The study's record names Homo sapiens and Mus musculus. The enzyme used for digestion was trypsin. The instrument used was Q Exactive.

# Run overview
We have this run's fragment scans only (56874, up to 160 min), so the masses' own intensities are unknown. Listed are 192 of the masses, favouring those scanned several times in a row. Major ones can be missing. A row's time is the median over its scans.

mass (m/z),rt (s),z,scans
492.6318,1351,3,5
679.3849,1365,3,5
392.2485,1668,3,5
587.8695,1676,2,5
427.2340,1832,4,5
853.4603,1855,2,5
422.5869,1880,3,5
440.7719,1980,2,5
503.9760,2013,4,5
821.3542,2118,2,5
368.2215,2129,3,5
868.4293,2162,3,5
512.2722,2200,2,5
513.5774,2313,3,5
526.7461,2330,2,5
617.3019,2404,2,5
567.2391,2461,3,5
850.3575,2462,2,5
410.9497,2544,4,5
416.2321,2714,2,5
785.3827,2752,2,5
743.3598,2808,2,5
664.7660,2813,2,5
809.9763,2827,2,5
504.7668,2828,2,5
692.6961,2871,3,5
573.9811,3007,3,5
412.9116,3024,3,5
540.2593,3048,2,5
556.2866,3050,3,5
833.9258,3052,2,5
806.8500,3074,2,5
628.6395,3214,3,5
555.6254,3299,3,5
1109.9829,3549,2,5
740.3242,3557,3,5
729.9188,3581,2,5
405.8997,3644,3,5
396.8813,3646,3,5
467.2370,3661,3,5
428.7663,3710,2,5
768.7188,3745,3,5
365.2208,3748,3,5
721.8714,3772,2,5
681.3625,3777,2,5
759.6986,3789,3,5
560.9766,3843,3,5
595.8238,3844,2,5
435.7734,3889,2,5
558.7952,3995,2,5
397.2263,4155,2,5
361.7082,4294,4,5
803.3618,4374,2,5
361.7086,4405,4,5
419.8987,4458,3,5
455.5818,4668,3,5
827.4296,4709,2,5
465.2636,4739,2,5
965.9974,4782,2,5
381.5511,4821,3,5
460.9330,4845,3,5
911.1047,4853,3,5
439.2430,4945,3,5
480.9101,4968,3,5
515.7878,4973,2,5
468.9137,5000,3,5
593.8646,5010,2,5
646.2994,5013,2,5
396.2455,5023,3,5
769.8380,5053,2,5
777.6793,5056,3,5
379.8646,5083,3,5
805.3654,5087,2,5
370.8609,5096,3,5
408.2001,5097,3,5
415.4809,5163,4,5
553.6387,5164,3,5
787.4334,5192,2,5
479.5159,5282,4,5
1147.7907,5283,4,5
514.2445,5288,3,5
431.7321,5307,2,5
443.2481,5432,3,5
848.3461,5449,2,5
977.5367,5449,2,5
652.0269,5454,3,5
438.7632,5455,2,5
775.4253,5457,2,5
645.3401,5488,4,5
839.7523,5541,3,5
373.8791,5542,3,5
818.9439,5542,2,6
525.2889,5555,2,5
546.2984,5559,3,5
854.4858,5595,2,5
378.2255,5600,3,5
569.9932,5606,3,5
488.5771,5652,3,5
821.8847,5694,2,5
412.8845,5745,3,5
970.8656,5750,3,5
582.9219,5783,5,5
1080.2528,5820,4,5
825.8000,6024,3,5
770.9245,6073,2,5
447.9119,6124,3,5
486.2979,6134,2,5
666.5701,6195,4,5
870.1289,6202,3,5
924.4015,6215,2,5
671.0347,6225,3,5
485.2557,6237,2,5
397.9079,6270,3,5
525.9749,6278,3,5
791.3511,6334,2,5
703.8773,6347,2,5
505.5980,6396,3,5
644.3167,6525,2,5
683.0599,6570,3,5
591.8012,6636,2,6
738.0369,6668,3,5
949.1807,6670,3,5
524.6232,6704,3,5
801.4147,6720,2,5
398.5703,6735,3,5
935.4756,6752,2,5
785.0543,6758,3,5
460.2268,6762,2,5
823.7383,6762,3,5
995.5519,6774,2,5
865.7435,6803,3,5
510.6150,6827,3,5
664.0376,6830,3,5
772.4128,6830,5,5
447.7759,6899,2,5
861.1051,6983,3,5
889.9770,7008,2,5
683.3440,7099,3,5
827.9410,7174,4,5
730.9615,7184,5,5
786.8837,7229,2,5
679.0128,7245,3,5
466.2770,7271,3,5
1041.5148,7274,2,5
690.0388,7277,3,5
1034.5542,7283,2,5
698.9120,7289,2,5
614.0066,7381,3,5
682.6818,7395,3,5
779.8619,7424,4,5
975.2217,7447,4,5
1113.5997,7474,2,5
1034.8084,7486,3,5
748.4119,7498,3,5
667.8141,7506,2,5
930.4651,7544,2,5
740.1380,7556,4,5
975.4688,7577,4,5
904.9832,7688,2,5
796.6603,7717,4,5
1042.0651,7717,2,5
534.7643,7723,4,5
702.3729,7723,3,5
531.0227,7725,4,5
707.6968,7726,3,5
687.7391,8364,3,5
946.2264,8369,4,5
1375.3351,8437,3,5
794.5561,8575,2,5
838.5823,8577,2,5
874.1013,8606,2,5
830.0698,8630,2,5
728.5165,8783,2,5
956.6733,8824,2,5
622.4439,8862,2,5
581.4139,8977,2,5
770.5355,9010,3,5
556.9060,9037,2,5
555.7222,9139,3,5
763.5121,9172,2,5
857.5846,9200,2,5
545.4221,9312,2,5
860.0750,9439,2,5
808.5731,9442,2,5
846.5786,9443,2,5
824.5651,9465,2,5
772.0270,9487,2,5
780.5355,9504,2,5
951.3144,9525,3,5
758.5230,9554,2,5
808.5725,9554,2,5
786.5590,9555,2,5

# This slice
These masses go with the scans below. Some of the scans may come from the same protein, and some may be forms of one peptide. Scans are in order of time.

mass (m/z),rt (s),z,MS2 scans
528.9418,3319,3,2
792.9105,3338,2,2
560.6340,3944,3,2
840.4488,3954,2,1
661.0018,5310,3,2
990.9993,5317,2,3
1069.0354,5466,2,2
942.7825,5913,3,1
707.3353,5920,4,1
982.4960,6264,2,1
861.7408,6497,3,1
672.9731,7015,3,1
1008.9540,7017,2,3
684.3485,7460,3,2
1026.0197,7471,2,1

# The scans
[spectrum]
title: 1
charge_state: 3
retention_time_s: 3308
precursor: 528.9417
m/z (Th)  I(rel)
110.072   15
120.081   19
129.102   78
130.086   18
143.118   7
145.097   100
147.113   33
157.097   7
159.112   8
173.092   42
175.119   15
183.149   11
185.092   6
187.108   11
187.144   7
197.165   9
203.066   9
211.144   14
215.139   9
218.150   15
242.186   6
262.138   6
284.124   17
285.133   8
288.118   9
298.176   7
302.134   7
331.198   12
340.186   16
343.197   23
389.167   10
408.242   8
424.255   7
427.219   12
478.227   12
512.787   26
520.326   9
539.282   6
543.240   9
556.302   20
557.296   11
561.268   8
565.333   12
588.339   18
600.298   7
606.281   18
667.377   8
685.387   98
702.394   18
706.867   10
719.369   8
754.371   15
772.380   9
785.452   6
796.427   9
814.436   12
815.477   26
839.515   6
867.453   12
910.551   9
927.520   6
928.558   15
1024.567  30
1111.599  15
Putative IDs:
1. TADSVSPLEPPTKDK (prob. 0.99)
Matched peaks: 145.097 = a2 | 685.387 = y6 | 129.102 = y1-H2O | 173.092 = b2 | 147.113 = y1 | 1024.567 = y9 | 512.787 = y9^2 | 343.197 = y6^2 | 556.302 = y10^2 | 130.086 = y1-NH3 | 588.339 = y5 | 284.124 = int(DSV-H2O) | 340.186 = int(PLE) | 1111.599 = y10 | 211.144 = int(PL) | 814.436 = y7 | 427.219 = int(SPLE) | 183.149 = int(PL-CO) | 187.108 = y3-NH3^2 | 389.167 = int(DSVS) | 706.867 = y13^2 | 288.118 = b3 | 796.427 = y7-H2O | 203.066 = int(DS) | 543.240 = b6-H2O | 667.377 = y6-H2O | 157.097 = int(SP-CO) | 302.134 = int(DSV) | 424.255 = int(PPTK) | 298.176 = int(SPL) | 185.092 = int(SP) | 262.138 = y2 | 927.520 = y8 | 539.282 = int(PPTKD)

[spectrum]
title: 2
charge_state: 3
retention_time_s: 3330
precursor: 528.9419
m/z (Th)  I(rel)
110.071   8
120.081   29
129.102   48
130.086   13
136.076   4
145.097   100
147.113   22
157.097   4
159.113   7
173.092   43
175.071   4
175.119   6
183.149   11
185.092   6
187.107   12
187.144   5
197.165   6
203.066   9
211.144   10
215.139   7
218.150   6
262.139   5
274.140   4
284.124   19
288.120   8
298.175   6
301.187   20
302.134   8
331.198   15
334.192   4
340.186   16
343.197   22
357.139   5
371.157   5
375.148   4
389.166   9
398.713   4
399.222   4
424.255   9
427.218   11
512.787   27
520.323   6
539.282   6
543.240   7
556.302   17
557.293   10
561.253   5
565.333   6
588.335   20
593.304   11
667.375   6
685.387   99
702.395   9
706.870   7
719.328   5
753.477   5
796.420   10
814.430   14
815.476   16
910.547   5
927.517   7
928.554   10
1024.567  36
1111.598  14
The same precursor as scan 1 and at about the same time. Shared peaks include that scan's y6^2, y7, y8, y9, y9^2, y10, y10^2 and y13^2.
Putative IDs:
1. TADSVSPLEPPTKDK (prob. 0.99)
Matched peaks: 145.097 = a2 | 685.387 = y6 | 129.102 = y1-H2O | 173.092 = b2 | 1024.567 = y9 | 512.787 = y9^2 | 147.113 = y1 | 343.197 = y6^2 | 588.335 = y5 | 284.124 = int(DSV-H2O) | 556.302 = y10^2 | 340.186 = int(PLE) | 1111.598 = y10 | 814.430 = y7 | 130.086 = y1-NH3 | 187.107 = y3-NH3^2 | 427.218 = int(SPLE) | 183.149 = int(PL-CO) | 211.144 = int(PL) | 796.420 = y7-H2O | 203.066 = int(DS) | 389.166 = int(DSVS) | 424.255 = int(PPTK) | 302.134 = int(DSV) | 288.120 = b3 | 706.870 = y13^2 | 543.240 = b6-H2O | 927.517 = y8 | 667.375 = y6-H2O | 185.092 = int(SP) | 539.282 = int(PPTKD) | 298.175 = int(SPL) | 357.139 = b4-H2O | 561.253 = b6 | 262.139 = y2 | 157.097 = int(SP-CO) | 375.148 = b4 | 398.713 = y7-H2O^2 | 274.140 = int(SVS) | 334.192 = y6-H2O^2 | 175.071 = int(DS-CO)

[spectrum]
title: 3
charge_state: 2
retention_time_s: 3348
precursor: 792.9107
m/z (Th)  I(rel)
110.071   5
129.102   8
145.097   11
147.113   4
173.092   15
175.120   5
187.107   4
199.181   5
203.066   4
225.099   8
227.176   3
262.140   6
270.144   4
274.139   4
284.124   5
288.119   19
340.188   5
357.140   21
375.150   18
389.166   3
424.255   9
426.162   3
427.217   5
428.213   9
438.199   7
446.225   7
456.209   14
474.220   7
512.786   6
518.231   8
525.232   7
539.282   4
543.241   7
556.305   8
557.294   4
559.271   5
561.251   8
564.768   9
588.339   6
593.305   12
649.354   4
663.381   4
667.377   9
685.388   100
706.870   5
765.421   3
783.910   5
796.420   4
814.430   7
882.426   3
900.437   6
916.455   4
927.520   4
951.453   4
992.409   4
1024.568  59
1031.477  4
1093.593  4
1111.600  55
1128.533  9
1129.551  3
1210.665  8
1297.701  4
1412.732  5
The same neutral mass as scan 2, in a different charge state and at about the same time. Recurring here: scan 2's y6, y7, y8, y9, y9^2, y10, y10^2 and y13^2.
Putative IDs:
1. TADSVSPLEPPTKDK (prob. 0.99)
Matched peaks: 685.388 = y6 | 1024.568 = y9 | 1111.600 = y10 | 357.140 = b4-H2O | 288.119 = b3 | 375.150 = b4 | 173.092 = b2 | 456.209 = b5-H2O | 145.097 = a2 | 424.255 = int(PPTK) | 667.377 = y6-H2O | 556.305 = y10^2 | 1210.665 = y11 | 129.102 = y1-H2O | 561.251 = b6 | 814.430 = y7 | 474.220 = b5 | 446.225 = a5 | 543.241 = b6-H2O | 262.140 = y2 | 588.339 = y5 | 512.786 = y9^2 | 900.437 = b9 | 427.217 = int(SPLE) | 340.188 = int(PLE) | 706.870 = y13^2 | 783.910 = precursor-H2O^2 | 1412.732 = y13 | 1297.701 = y12 | 539.282 = int(PPTKD) | 796.420 = y7-H2O | 203.066 = int(DS) | 147.113 = y1 | 187.107 = int(SV) | 274.139 = int(SVS) | 927.520 = y8 | 649.354 = y12^2 | 1093.593 = y10-H2O | 882.426 = b9-H2O | 389.166 = int(DSVS)

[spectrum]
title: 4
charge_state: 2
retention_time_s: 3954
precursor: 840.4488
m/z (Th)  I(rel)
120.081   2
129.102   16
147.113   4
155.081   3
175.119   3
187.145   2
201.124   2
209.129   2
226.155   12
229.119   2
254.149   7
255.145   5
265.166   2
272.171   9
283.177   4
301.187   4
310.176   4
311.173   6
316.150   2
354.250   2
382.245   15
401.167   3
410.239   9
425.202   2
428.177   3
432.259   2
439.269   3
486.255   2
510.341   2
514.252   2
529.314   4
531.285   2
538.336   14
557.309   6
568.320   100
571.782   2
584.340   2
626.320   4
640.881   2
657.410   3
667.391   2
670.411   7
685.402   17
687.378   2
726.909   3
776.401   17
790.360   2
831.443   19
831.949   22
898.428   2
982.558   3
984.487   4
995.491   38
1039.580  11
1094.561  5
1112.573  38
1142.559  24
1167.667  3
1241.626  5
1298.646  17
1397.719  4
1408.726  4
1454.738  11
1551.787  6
Putative IDs:
1. KPGVGVFPSQDPAQPR (prob. 0.99)
Matched peaks: 568.320 = y5 | 995.491 = y9 | 1112.573 = b11 | 1142.559 = y10 | 831.949 = precursor-H2O^2 isotope | 831.443 = precursor-H2O^2 | 776.401 = y15^2 | 1298.646 = y12 | 685.402 = b7 | 382.245 = b4 | 538.336 = b6 | 226.155 = b2 | 1454.738 = y14 | 272.171 = y2 | 410.239 = int(PGVGV) | 254.149 = int(PGV) | 311.173 = int(PGVG) | 557.309 = int(PGVGVF) | 1551.787 = y15 | 1241.626 = y11 | 1094.561 = b11-H2O | 255.145 = y2-NH3 | 1408.726 = b14 | 283.177 = b3 | 1397.719 = y13 | 657.410 = a7 | 155.081 = int(PG) | 439.269 = b5 | 175.119 = y1 | 428.177 = int(PSQD) | 265.166 = b3-H2O | 571.782 = y10^2 | 354.250 = a4 | 510.341 = a6 | 209.129 = b2-NH3 | 667.391 = b7-H2O | 120.081 = Imm-F

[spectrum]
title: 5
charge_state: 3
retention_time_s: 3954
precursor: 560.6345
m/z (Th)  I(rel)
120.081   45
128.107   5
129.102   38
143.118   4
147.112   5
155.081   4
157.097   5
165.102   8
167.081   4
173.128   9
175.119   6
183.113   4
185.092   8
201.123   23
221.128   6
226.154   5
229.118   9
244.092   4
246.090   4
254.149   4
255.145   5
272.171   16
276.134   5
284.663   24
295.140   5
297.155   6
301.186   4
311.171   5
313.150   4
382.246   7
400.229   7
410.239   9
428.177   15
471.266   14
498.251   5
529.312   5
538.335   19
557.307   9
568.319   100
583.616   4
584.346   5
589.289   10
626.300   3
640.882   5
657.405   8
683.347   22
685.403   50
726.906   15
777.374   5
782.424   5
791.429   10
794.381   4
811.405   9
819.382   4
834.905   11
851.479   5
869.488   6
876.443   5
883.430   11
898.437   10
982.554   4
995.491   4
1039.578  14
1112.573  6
The same neutral mass as scan 4, in a different charge state and at about the same time. The peaks in common include scan 4's b4, b6, b7, b11, y1, y2, y5 and y9.
Putative IDs:
1. KPGVGVFPSQDPAQPR (prob. 0.99)
Matched peaks: 568.319 = y5 | 685.403 = b7 | 120.081 = Imm-F | 129.102 = int(GV-CO) | 284.663 = y5^2 | 683.347 = y6 | 538.335 = b6 | 272.171 = y2 | 428.177 = int(PSQD) | 471.266 = y4 | 898.437 = y8 | 811.405 = y7 | 557.307 = int(PGVGVF) | 410.239 = int(PGVGV) | 657.405 = a7 | 185.092 = int(PS) | 382.246 = b4 | 400.229 = y3 | 175.119 = y1 | 297.155 = int(PAQ) | 869.488 = b9 | 1112.573 = b11 | 498.251 = y9^2 | 851.479 = b9-H2O | 255.145 = y2-NH3 | 157.097 = int(GV) | 226.154 = b2 | 295.140 = int(PSQ-H2O) | 311.171 = int(PGVG) | 244.092 = int(QD) | 995.491 = y9 | 794.381 = y7-NH3 | 167.081 = int(PS-H2O) | 155.081 = int(PG) | 313.150 = int(PSQ) | 183.113 = b4-NH3^2 | 254.149 = int(PGV)

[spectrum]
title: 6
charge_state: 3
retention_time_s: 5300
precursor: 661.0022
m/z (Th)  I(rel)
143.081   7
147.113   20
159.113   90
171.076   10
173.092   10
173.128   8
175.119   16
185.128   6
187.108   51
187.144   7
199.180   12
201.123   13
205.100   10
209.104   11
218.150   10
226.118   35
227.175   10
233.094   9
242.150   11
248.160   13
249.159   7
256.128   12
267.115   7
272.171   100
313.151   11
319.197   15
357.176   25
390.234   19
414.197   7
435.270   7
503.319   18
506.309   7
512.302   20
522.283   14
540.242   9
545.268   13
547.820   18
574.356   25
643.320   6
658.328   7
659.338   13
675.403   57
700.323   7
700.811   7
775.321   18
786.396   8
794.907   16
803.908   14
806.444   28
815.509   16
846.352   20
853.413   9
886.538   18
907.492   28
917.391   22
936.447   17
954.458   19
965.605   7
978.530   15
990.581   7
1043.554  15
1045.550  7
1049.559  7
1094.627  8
Putative IDs:
1. SVSTPQSTGSAATMTALAATK (prob. 0.99)
Matched peaks: 159.113 = a2 | 675.403 = y7 | 187.108 = b2 | 226.118 = int(PQ) | 907.492 = y9 | 806.444 = y8 | 574.356 = y6 | 357.176 = b4-H2O | 147.113 = y1 | 390.234 = y4 | 503.319 = y5 | 794.907 = y17-H2O^2 | 978.530 = y10 | 319.197 = y3 | 803.908 = y17^2 | 248.160 = y2 | 256.128 = b3-H2O | 313.151 = int(PQS) | 173.092 = int(AT) | 205.100 = int(TM-CO) | 233.094 = int(TM) | 143.081 = int(AA) | 1049.559 = y11 | 414.197 = int(STPQ) | 185.128 = int(AL)

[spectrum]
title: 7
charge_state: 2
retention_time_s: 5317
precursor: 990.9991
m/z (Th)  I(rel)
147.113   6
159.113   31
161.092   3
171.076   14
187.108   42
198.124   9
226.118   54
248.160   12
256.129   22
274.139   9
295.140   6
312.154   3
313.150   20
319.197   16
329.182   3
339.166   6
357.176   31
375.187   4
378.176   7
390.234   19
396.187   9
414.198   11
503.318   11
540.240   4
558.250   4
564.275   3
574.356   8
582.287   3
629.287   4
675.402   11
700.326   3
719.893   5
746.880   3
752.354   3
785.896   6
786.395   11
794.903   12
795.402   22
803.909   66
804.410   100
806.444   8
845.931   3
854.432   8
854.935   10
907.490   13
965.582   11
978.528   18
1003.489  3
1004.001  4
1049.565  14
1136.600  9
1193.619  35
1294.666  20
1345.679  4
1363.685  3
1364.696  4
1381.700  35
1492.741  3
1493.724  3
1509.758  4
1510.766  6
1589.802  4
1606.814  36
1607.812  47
The same neutral mass as scan 6, in a different charge state and at about the same time. Recurring here: that scan's y5, y6, y7, y8, y9, y10, y11 and y17^2.
Putative IDs:
1. SVSTPQSTGSAATMTALAATK (prob. 0.99)
Matched peaks: 804.410 = y17^2 isotope | 803.909 = y17^2 | 226.118 = int(PQ) | 1607.812 = y17 isotope | 187.108 = b2 | 1606.814 = y17 | 1193.619 = y13 | 1381.700 = y15 | 159.113 = a2 | 357.176 = b4-H2O | 795.402 = y17-NH3^2 | 256.129 = b3-H2O | 313.150 = int(PQS) | 1294.666 = y14 | 390.234 = y4 | 978.528 = y10 | 319.197 = y3 | 1049.565 = y11 | 907.490 = y9 | 248.160 = y2 | 794.903 = y17-H2O^2 | 675.402 = y7 | 414.198 = int(STPQ) | 503.318 = y5 | 854.935 = y18^2 isotope | 198.124 = int(PQ-CO) | 1136.600 = y12 | 274.139 = b3 | 806.444 = y8 | 574.356 = y6 | 854.432 = y18^2 | 1510.766 = y16 isotope | 295.140 = int(PQS-H2O) | 147.113 = y1 | 375.187 = b4 | 1509.758 = y16 | 558.250 = int(PQSTGS) | 1364.696 = y15-H2O isotope | 1363.685 = y15-H2O | 1492.741 = y16-NH3 | 582.287 = b6-H2O

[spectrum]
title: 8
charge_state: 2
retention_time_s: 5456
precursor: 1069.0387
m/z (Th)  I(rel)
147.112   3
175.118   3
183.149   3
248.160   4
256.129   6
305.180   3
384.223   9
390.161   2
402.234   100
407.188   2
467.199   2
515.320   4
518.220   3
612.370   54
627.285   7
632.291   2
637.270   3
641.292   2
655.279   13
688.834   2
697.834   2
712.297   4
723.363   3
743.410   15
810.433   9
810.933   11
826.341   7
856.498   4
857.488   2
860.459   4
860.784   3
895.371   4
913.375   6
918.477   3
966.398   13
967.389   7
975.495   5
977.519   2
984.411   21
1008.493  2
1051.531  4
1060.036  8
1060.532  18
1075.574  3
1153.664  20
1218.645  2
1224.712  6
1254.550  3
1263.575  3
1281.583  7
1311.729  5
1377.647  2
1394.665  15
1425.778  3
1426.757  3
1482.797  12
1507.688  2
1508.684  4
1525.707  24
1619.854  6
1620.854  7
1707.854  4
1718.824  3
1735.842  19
Putative IDs:
1. TSNSQHGNSAPSLLMPLPGTK (prob. 0.99)
Matched peaks: 402.234 = y4 | 612.370 = y6 | 1525.707 = b15 | 984.411 = b10 | 1153.664 = y11 | 1735.842 = b17 | 1060.532 = precursor-NH3^2 | 743.410 = y7 | 1394.665 = b14 | 655.279 = b6 | 966.398 = b10-H2O | 1482.797 = y15 | 810.933 = y16^2 isotope | 810.433 = y16^2 | 384.223 = y4-H2O | 1060.036 = precursor-H2O^2 | 826.341 = b8 | 967.389 = b10-NH3 | 627.285 = a6 | 1620.854 = y16 isotope | 1281.583 = b13 | 256.129 = int(SAP) | 1619.854 = y16 | 913.375 = b9 | 1224.712 = y12 | 1311.729 = y13 | 856.498 = y8 | 1508.684 = b15-NH3 | 895.371 = b9-H2O | 712.297 = b7 | 248.160 = y2 | 1707.854 = a17 | 515.320 = y5 | 637.270 = b6-H2O | 518.220 = b5 | 1425.778 = y14 | 147.112 = y1 | 1718.824 = b17-NH3 | 305.180 = y3 | 1263.575 = b13-H2O | 632.291 = b13-H2O^2 | 697.834 = b14^2 | 641.292 = b13^2 | 1377.647 = b14-NH3 | 1507.688 = b15-H2O | 390.161 = b4 | 467.199 = int(NSQH) | 688.834 = b14-H2O^2

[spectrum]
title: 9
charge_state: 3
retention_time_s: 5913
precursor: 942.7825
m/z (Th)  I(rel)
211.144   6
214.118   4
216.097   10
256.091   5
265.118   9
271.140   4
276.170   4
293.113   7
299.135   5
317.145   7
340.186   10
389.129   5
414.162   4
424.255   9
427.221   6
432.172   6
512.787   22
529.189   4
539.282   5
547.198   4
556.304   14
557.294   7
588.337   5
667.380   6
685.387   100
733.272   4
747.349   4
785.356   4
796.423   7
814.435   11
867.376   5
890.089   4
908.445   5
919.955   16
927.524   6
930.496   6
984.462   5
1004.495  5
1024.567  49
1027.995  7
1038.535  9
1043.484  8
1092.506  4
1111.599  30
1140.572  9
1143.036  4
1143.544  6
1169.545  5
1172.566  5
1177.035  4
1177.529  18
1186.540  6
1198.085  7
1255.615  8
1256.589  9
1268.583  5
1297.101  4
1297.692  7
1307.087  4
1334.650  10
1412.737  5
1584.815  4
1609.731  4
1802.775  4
Compared with scan 3, this peptide measures about 1241.52 Da heavier. Recurring here: that scan's y7, y8, y9, y9^2, y10, y10^2, y12 and y13. Moved by the same mass: scan 3's b6 to 1802.775 (b18 here).
Putative IDs:
1. SAGTDDGFTDFKTADSVSPLEPPTKDK (prob. 0.99)
Matched peaks: 685.387 = y6 | 1024.567 = y9 | 1111.599 = y10 | 512.787 = y9^2 | 556.304 = y10^2 | 814.435 = y7 | 1334.650 = y25^2 | 340.186 = int(PLE) | 216.097 = b3 | 1140.572 = y21^2 | 1038.535 = y19^2 | 424.255 = int(PPTK) | 1255.615 = y23^2 | 1297.692 = y12 | 1198.085 = y22^2 | 317.145 = b4 | 796.423 = y7-H2O | 211.144 = int(PL) | 930.496 = y17^2 | 427.221 = int(SPLE) | 667.380 = y6-H2O | 927.524 = y8 | 432.172 = b5 | 588.337 = y5 | 389.129 = int(GTDD) | 1412.737 = y13 | 539.282 = int(PPTKD) | 299.135 = b4-H2O | 529.189 = b6-H2O | 414.162 = b5-H2O | 547.198 = b6 | 1584.815 = y15 | 733.272 = b8-H2O | 1297.101 = y24-H2O^2 | 890.089 = y25^3 | 276.170 = int(FK) | 1802.775 = b18

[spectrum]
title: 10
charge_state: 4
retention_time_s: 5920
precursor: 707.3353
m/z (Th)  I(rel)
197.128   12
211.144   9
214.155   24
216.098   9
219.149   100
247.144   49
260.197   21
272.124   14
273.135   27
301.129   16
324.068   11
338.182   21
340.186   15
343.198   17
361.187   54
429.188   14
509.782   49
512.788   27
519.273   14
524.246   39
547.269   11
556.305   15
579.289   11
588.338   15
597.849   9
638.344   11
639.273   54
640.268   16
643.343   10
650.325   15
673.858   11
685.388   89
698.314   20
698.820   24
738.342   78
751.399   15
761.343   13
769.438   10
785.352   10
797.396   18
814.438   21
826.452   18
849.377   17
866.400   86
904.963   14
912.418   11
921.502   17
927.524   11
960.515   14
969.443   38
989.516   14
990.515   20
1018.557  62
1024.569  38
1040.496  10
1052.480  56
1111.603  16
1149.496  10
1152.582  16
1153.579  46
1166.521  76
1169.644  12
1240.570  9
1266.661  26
Same neutral mass as scan 9, at another charge and at about the same time. The peaks in common include scan 9's y5, y6, y7, y8, y9, y9^2, y10 and y10^2.
Putative IDs:
1. SAGTDDGFTDFKTADSVSPLEPPTKDK (prob. 0.90)
Matched peaks: 685.388 = y6 | 1024.569 = y9 | 512.788 = y9^2 | 814.438 = y7 | 343.198 = y6^2 | 849.377 = b17-H2O^2 | 1111.603 = y10 | 588.338 = y5 | 556.305 = y10^2 | 927.524 = y8 | 216.098 = b3
Likely interfering peptide: FVNWQVDGEYR (2+), giving 247.144 = b2 | 338.182 = y2 | 361.187 = b3 | 524.246 = y4 | 547.269 = b4 | 639.273 = y5 | 738.342 = y6 | 866.400 = y7 | 1052.480 = y8 | 1166.521 = y9

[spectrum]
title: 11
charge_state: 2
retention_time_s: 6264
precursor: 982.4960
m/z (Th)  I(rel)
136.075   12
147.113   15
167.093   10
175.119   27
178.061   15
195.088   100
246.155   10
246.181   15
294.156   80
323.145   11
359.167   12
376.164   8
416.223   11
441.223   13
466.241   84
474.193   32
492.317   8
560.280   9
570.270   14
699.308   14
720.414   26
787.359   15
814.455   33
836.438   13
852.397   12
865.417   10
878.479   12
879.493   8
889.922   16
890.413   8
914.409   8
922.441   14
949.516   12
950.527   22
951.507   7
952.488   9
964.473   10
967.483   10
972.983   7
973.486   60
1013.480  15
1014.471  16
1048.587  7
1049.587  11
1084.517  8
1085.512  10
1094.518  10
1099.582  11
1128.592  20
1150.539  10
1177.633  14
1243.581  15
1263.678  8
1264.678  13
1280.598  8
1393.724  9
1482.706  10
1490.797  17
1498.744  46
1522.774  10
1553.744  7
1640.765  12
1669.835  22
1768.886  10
Putative IDs:
1. SRDDALEAIKGNLDGFSR (prob. 0.90)
Matched peaks: 466.241 = y4 | 973.486 = precursor-H2O^2 | 1498.744 = b14 | 474.193 = b4 | 175.119 = y1 | 1490.797 = y14 | 787.359 = b7 | 1177.633 = y11 | 359.167 = b3 | 1099.582 = b10 | 865.417 = y8
Likely interfering peptide: GHVFEESQVAGTPMFVVK (2+), giving 147.113 = y1 | 195.088 = b2 | 246.181 = y2 | 294.156 = b3 | 441.223 = b4 | 492.317 = y4 | 570.270 = b5 | 699.308 = b6 | 720.414 = y6 | 878.479 = y8 | 949.516 = y9 | 1048.587 = y10 | 1263.678 = y12

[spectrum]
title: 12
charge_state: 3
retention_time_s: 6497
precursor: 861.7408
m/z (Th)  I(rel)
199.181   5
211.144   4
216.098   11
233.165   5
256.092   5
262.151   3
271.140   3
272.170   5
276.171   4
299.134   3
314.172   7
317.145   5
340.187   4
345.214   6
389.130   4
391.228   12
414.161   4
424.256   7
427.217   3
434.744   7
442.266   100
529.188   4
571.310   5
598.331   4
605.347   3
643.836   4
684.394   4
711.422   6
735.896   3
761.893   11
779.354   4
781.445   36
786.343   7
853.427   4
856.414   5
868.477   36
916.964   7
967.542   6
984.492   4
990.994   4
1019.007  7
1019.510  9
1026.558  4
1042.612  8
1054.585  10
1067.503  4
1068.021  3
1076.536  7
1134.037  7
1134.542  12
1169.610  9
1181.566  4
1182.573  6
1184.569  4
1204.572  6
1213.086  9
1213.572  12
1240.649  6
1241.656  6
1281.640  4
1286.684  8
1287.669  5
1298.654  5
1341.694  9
Against scan 10, the neutral mass is about 243.11 Da lighter. Shared peaks include scan 10's b3. Shifted by that mass, divided by the ion's charge: that scan's y6 to 442.266 (y4 here), y9 to 781.445 (y7 here), y9^2 to 391.228 (y7^2 here), y10 to 868.477 (y8 here), y10^2 to 434.744 (y8^2 here).
Putative IDs:
1. SAGTDDGFTDFKTADSVSPLEPPTK (prob. 0.99)
Matched peaks: 442.266 = y4 | 868.477 = y8 | 781.445 = y7 | 391.228 = y7^2 | 1134.542 = y21^2 isotope | 216.098 = b3 | 1054.585 = y10 | 1019.510 = y19^2 isotope | 1213.086 = y23^2 | 1341.694 = y13 | 1169.610 = y11 | 1076.536 = y20^2 | 1134.037 = y21^2 | 434.744 = y8^2 | 1019.007 = y19^2 | 916.964 = y17^2 | 424.256 = y4-H2O | 1241.656 = y12 isotope | 1240.649 = y12 | 345.214 = y3 | 967.542 = y9 | 1204.572 = y23-NH3^2 | 317.145 = b4 | 571.310 = y5 | 389.130 = int(GTDD) | 1184.569 = y22^2 | 414.161 = b5-H2O | 340.187 = int(PLE) | 529.188 = b6-H2O | 684.394 = y6 | 211.144 = int(PL) | 276.171 = int(FK) | 427.217 = int(SPLE) | 1068.021 = y20-NH3^2 | 299.134 = b4-H2O

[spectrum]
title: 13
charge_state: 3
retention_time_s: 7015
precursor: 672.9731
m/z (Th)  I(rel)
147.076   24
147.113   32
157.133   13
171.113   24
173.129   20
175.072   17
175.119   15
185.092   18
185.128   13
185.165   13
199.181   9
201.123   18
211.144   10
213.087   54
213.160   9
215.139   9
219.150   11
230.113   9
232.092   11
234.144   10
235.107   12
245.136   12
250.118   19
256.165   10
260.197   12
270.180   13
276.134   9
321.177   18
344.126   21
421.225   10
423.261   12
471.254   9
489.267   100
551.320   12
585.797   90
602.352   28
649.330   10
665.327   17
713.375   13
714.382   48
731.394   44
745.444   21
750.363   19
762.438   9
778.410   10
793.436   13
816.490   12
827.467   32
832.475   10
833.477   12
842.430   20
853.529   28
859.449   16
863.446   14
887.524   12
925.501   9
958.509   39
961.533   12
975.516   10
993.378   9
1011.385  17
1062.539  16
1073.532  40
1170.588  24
Putative IDs:
1. SGSLDDSFSDFQELPASSK (prob. 0.99)
Matched peaks: 489.267 = y5 | 731.394 = y7 | 147.113 = y1 | 602.352 = y6 | 842.430 = y8-NH3 | 321.177 = y3 | 1011.385 = b10 | 859.449 = y8 | 713.375 = y7-H2O | 245.136 = y5^2 | 232.092 = b3 | 421.225 = y8-H2O^2 | 234.144 = y2 | 471.254 = y5-H2O | 993.378 = b10-H2O

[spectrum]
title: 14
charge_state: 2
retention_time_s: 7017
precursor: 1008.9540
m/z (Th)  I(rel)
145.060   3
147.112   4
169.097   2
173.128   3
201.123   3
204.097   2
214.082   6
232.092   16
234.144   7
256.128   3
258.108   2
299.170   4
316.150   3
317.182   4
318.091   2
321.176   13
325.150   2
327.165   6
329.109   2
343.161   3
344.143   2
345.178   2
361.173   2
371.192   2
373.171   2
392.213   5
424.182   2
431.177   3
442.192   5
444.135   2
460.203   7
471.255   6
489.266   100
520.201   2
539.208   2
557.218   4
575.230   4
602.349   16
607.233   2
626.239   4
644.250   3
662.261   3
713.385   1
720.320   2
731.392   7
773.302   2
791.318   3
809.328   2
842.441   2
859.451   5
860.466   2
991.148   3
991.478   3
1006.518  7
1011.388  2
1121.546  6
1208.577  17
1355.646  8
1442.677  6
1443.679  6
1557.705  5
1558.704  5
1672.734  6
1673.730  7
The same neutral mass as scan 13, in a different charge state and at about the same time. Recurring here: scan 13's b10, y1, y2, y3, y5, y6, y7 and y8.
Putative IDs:
1. SGSLDDSFSDFQELPASSK (prob. 0.99)
Matched peaks: 489.266 = y5 | 1208.577 = y11 | 232.092 = b3 | 602.349 = y6 | 321.176 = y3 | 1355.646 = y12 | 731.392 = y7 | 1006.518 = y9 | 234.144 = y2 | 1673.730 = y15 isotope | 460.203 = b5 | 471.255 = y5-H2O | 1443.679 = y13 isotope | 1121.546 = y10 | 1442.677 = y13 | 214.082 = b3-H2O | 327.165 = b4-H2O | 1672.734 = y15 | 1558.704 = y14 isotope | 859.451 = y8 | 392.213 = y4 | 442.192 = b5-H2O | 1557.705 = y14 | 575.230 = b6 | 557.218 = b6-H2O | 147.112 = y1 | 317.182 = a4 | 644.250 = b7-H2O | 316.150 = int(SLD) | 145.060 = b2 | 201.123 = int(SL) | 173.128 = int(SL-CO) | 662.261 = b7 | 791.318 = b8-H2O | 343.161 = int(PASS) | 431.177 = int(SLDD) | 256.128 = int(PAS) | 345.178 = b4 | 809.328 = b8 | 344.143 = int(LDD) | 1011.388 = b10 | 169.097 = int(PA) | 373.171 = int(GSLD) | 318.091 = int(DDS) | 371.192 = int(QEL) | 258.108 = int(QE) | 520.201 = int(DFQE) | 204.097 = a3 | 713.385 = y7-H2O

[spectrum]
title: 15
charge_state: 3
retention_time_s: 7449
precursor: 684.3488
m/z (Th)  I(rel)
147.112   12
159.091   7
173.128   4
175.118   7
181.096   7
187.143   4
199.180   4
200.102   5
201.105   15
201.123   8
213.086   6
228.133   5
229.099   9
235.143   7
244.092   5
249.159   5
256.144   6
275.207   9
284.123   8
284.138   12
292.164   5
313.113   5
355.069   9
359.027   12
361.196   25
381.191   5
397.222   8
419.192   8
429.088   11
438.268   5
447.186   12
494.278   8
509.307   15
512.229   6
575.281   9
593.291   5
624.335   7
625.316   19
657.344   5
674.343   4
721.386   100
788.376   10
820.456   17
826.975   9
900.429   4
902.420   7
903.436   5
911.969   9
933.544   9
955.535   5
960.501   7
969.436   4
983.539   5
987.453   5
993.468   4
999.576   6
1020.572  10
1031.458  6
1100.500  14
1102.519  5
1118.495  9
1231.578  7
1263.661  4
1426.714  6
Putative IDs:
1. MPPWIYNESLVPDAYKK (prob. 0.99)
Matched peaks: 721.386 = y6 | 361.196 = y6^2 | 625.316 = b5 | 820.456 = y7 | 201.105 = a2 | 509.307 = y4 | 447.186 = int(PDAY) | 284.138 = int(PW) | 147.112 = y1 | 1020.572 = y9 | 788.376 = b6 | 229.099 = b2 | 911.969 = y15^2 | 275.207 = y2 | 933.544 = y8 | 575.281 = int(PDAYK) | 1118.495 = b9 | 397.222 = int(PWI) | 284.123 = int(PDA) | 494.278 = int(PPWI) | 201.123 = int(SL) | 1231.578 = b10 | 902.420 = b7 | 960.501 = y16^2 | 159.091 = Imm-W | 624.335 = y5 | 1426.714 = y12 | 213.086 = int(PD) | 512.229 = b4 | 256.144 = int(PW-CO) | 1031.458 = b8 | 438.268 = y3 | 292.164 = int(YK) | 381.191 = int(PPW) | 244.092 = int(NE) | 173.128 = int(SL-CO) | 1263.661 = y11

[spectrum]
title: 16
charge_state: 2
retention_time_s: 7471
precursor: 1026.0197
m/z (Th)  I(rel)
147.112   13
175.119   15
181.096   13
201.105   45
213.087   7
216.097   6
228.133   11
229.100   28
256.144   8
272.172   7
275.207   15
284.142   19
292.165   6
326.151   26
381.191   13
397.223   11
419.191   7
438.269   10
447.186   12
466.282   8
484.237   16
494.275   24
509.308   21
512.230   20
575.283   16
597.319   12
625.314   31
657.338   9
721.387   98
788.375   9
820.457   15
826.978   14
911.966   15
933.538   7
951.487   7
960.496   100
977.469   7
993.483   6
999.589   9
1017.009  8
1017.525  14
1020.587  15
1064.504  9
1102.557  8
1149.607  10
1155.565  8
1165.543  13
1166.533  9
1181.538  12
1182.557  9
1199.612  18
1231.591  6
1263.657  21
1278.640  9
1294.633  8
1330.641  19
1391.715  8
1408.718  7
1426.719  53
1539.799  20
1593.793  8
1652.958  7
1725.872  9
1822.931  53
Same neutral mass as scan 15, at another charge and at about the same time. The peaks in common include scan 15's y4, y6, y7, y8, y11, y12, y15^2 and y16^2.
Putative IDs:
1. MPPWIYNESLVPDAYKK (prob. 0.99)
Matched peaks: 960.496 = y16^2 | 721.387 = y6 | 1426.719 = y12 | 1822.931 = y15 | 201.105 = a2 | 625.314 = b5 | 229.100 = b2 | 326.151 = b3 | 494.275 = int(PPWI) | 1263.657 = y11 | 509.308 = y4 | 1539.799 = y13 | 512.230 = b4 | 1330.641 = b11 | 484.237 = a4 | 575.283 = int(PDAYK) | 275.207 = y2 | 820.457 = y7 | 911.966 = y15^2 | 381.191 = int(PPW) | 147.112 = y1 | 597.319 = a5 | 447.186 = int(PDAY) | 397.223 = int(PWI) | 1149.607 = y10 | 438.269 = y3 | 788.375 = b6 | 657.338 = int(PPWIY) | 1725.872 = y14 | 1017.009 = precursor-H2O^2 | 951.487 = y16-H2O^2 | 933.538 = y8 | 1408.718 = y12-H2O | 213.087 = int(PD) | 1231.591 = b10 | 292.165 = int(YK)

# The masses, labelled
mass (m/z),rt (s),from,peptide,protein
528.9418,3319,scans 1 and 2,TADSVSPLEPPTKDK,SYNRG
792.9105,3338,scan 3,TADSVSPLEPPTKDK,SYNRG
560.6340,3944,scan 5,KPGVGVFPSQDPAQPR,a variant or close relative of SYNRG
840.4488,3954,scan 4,KPGVGVFPSQDPAQPR,a variant or close relative of SYNRG
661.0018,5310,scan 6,SVSTPQSTGSAATMTALAATK,SYNRG
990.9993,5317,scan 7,SVSTPQSTGSAATMTALAATK,SYNRG
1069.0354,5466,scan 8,TSNSQHGNSAPSLLMPLPGTK,SYNRG
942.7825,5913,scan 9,SAGTDDGFTDFKTADSVSPLEPPTKDK,SYNRG
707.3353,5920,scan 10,SAGTDDGFTDFKTADSVSPLEPPTKDK,SYNRG
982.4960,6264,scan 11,SRDDALEAIKGNLDGFSR,SYNRG
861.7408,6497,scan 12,SAGTDDGFTDFKTADSVSPLEPPTK,SYNRG
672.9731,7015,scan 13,SGSLDDSFSDFQELPASSK,SYNRG
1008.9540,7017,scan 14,SGSLDDSFSDFQELPASSK,SYNRG
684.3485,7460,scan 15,MPPWIYNESLVPDAYKK,SYNRG
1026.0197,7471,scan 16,MPPWIYNESLVPDAYKK,SYNRG

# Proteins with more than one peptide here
- Scans 1, 2, 3, 4, 5, 6, 7, 8, 9, 10, 11, 12, 13, 14, 15 and 16: 9 peptides of Synergin gamma (SYNRG, Q9UMZ2) or of its close relatives.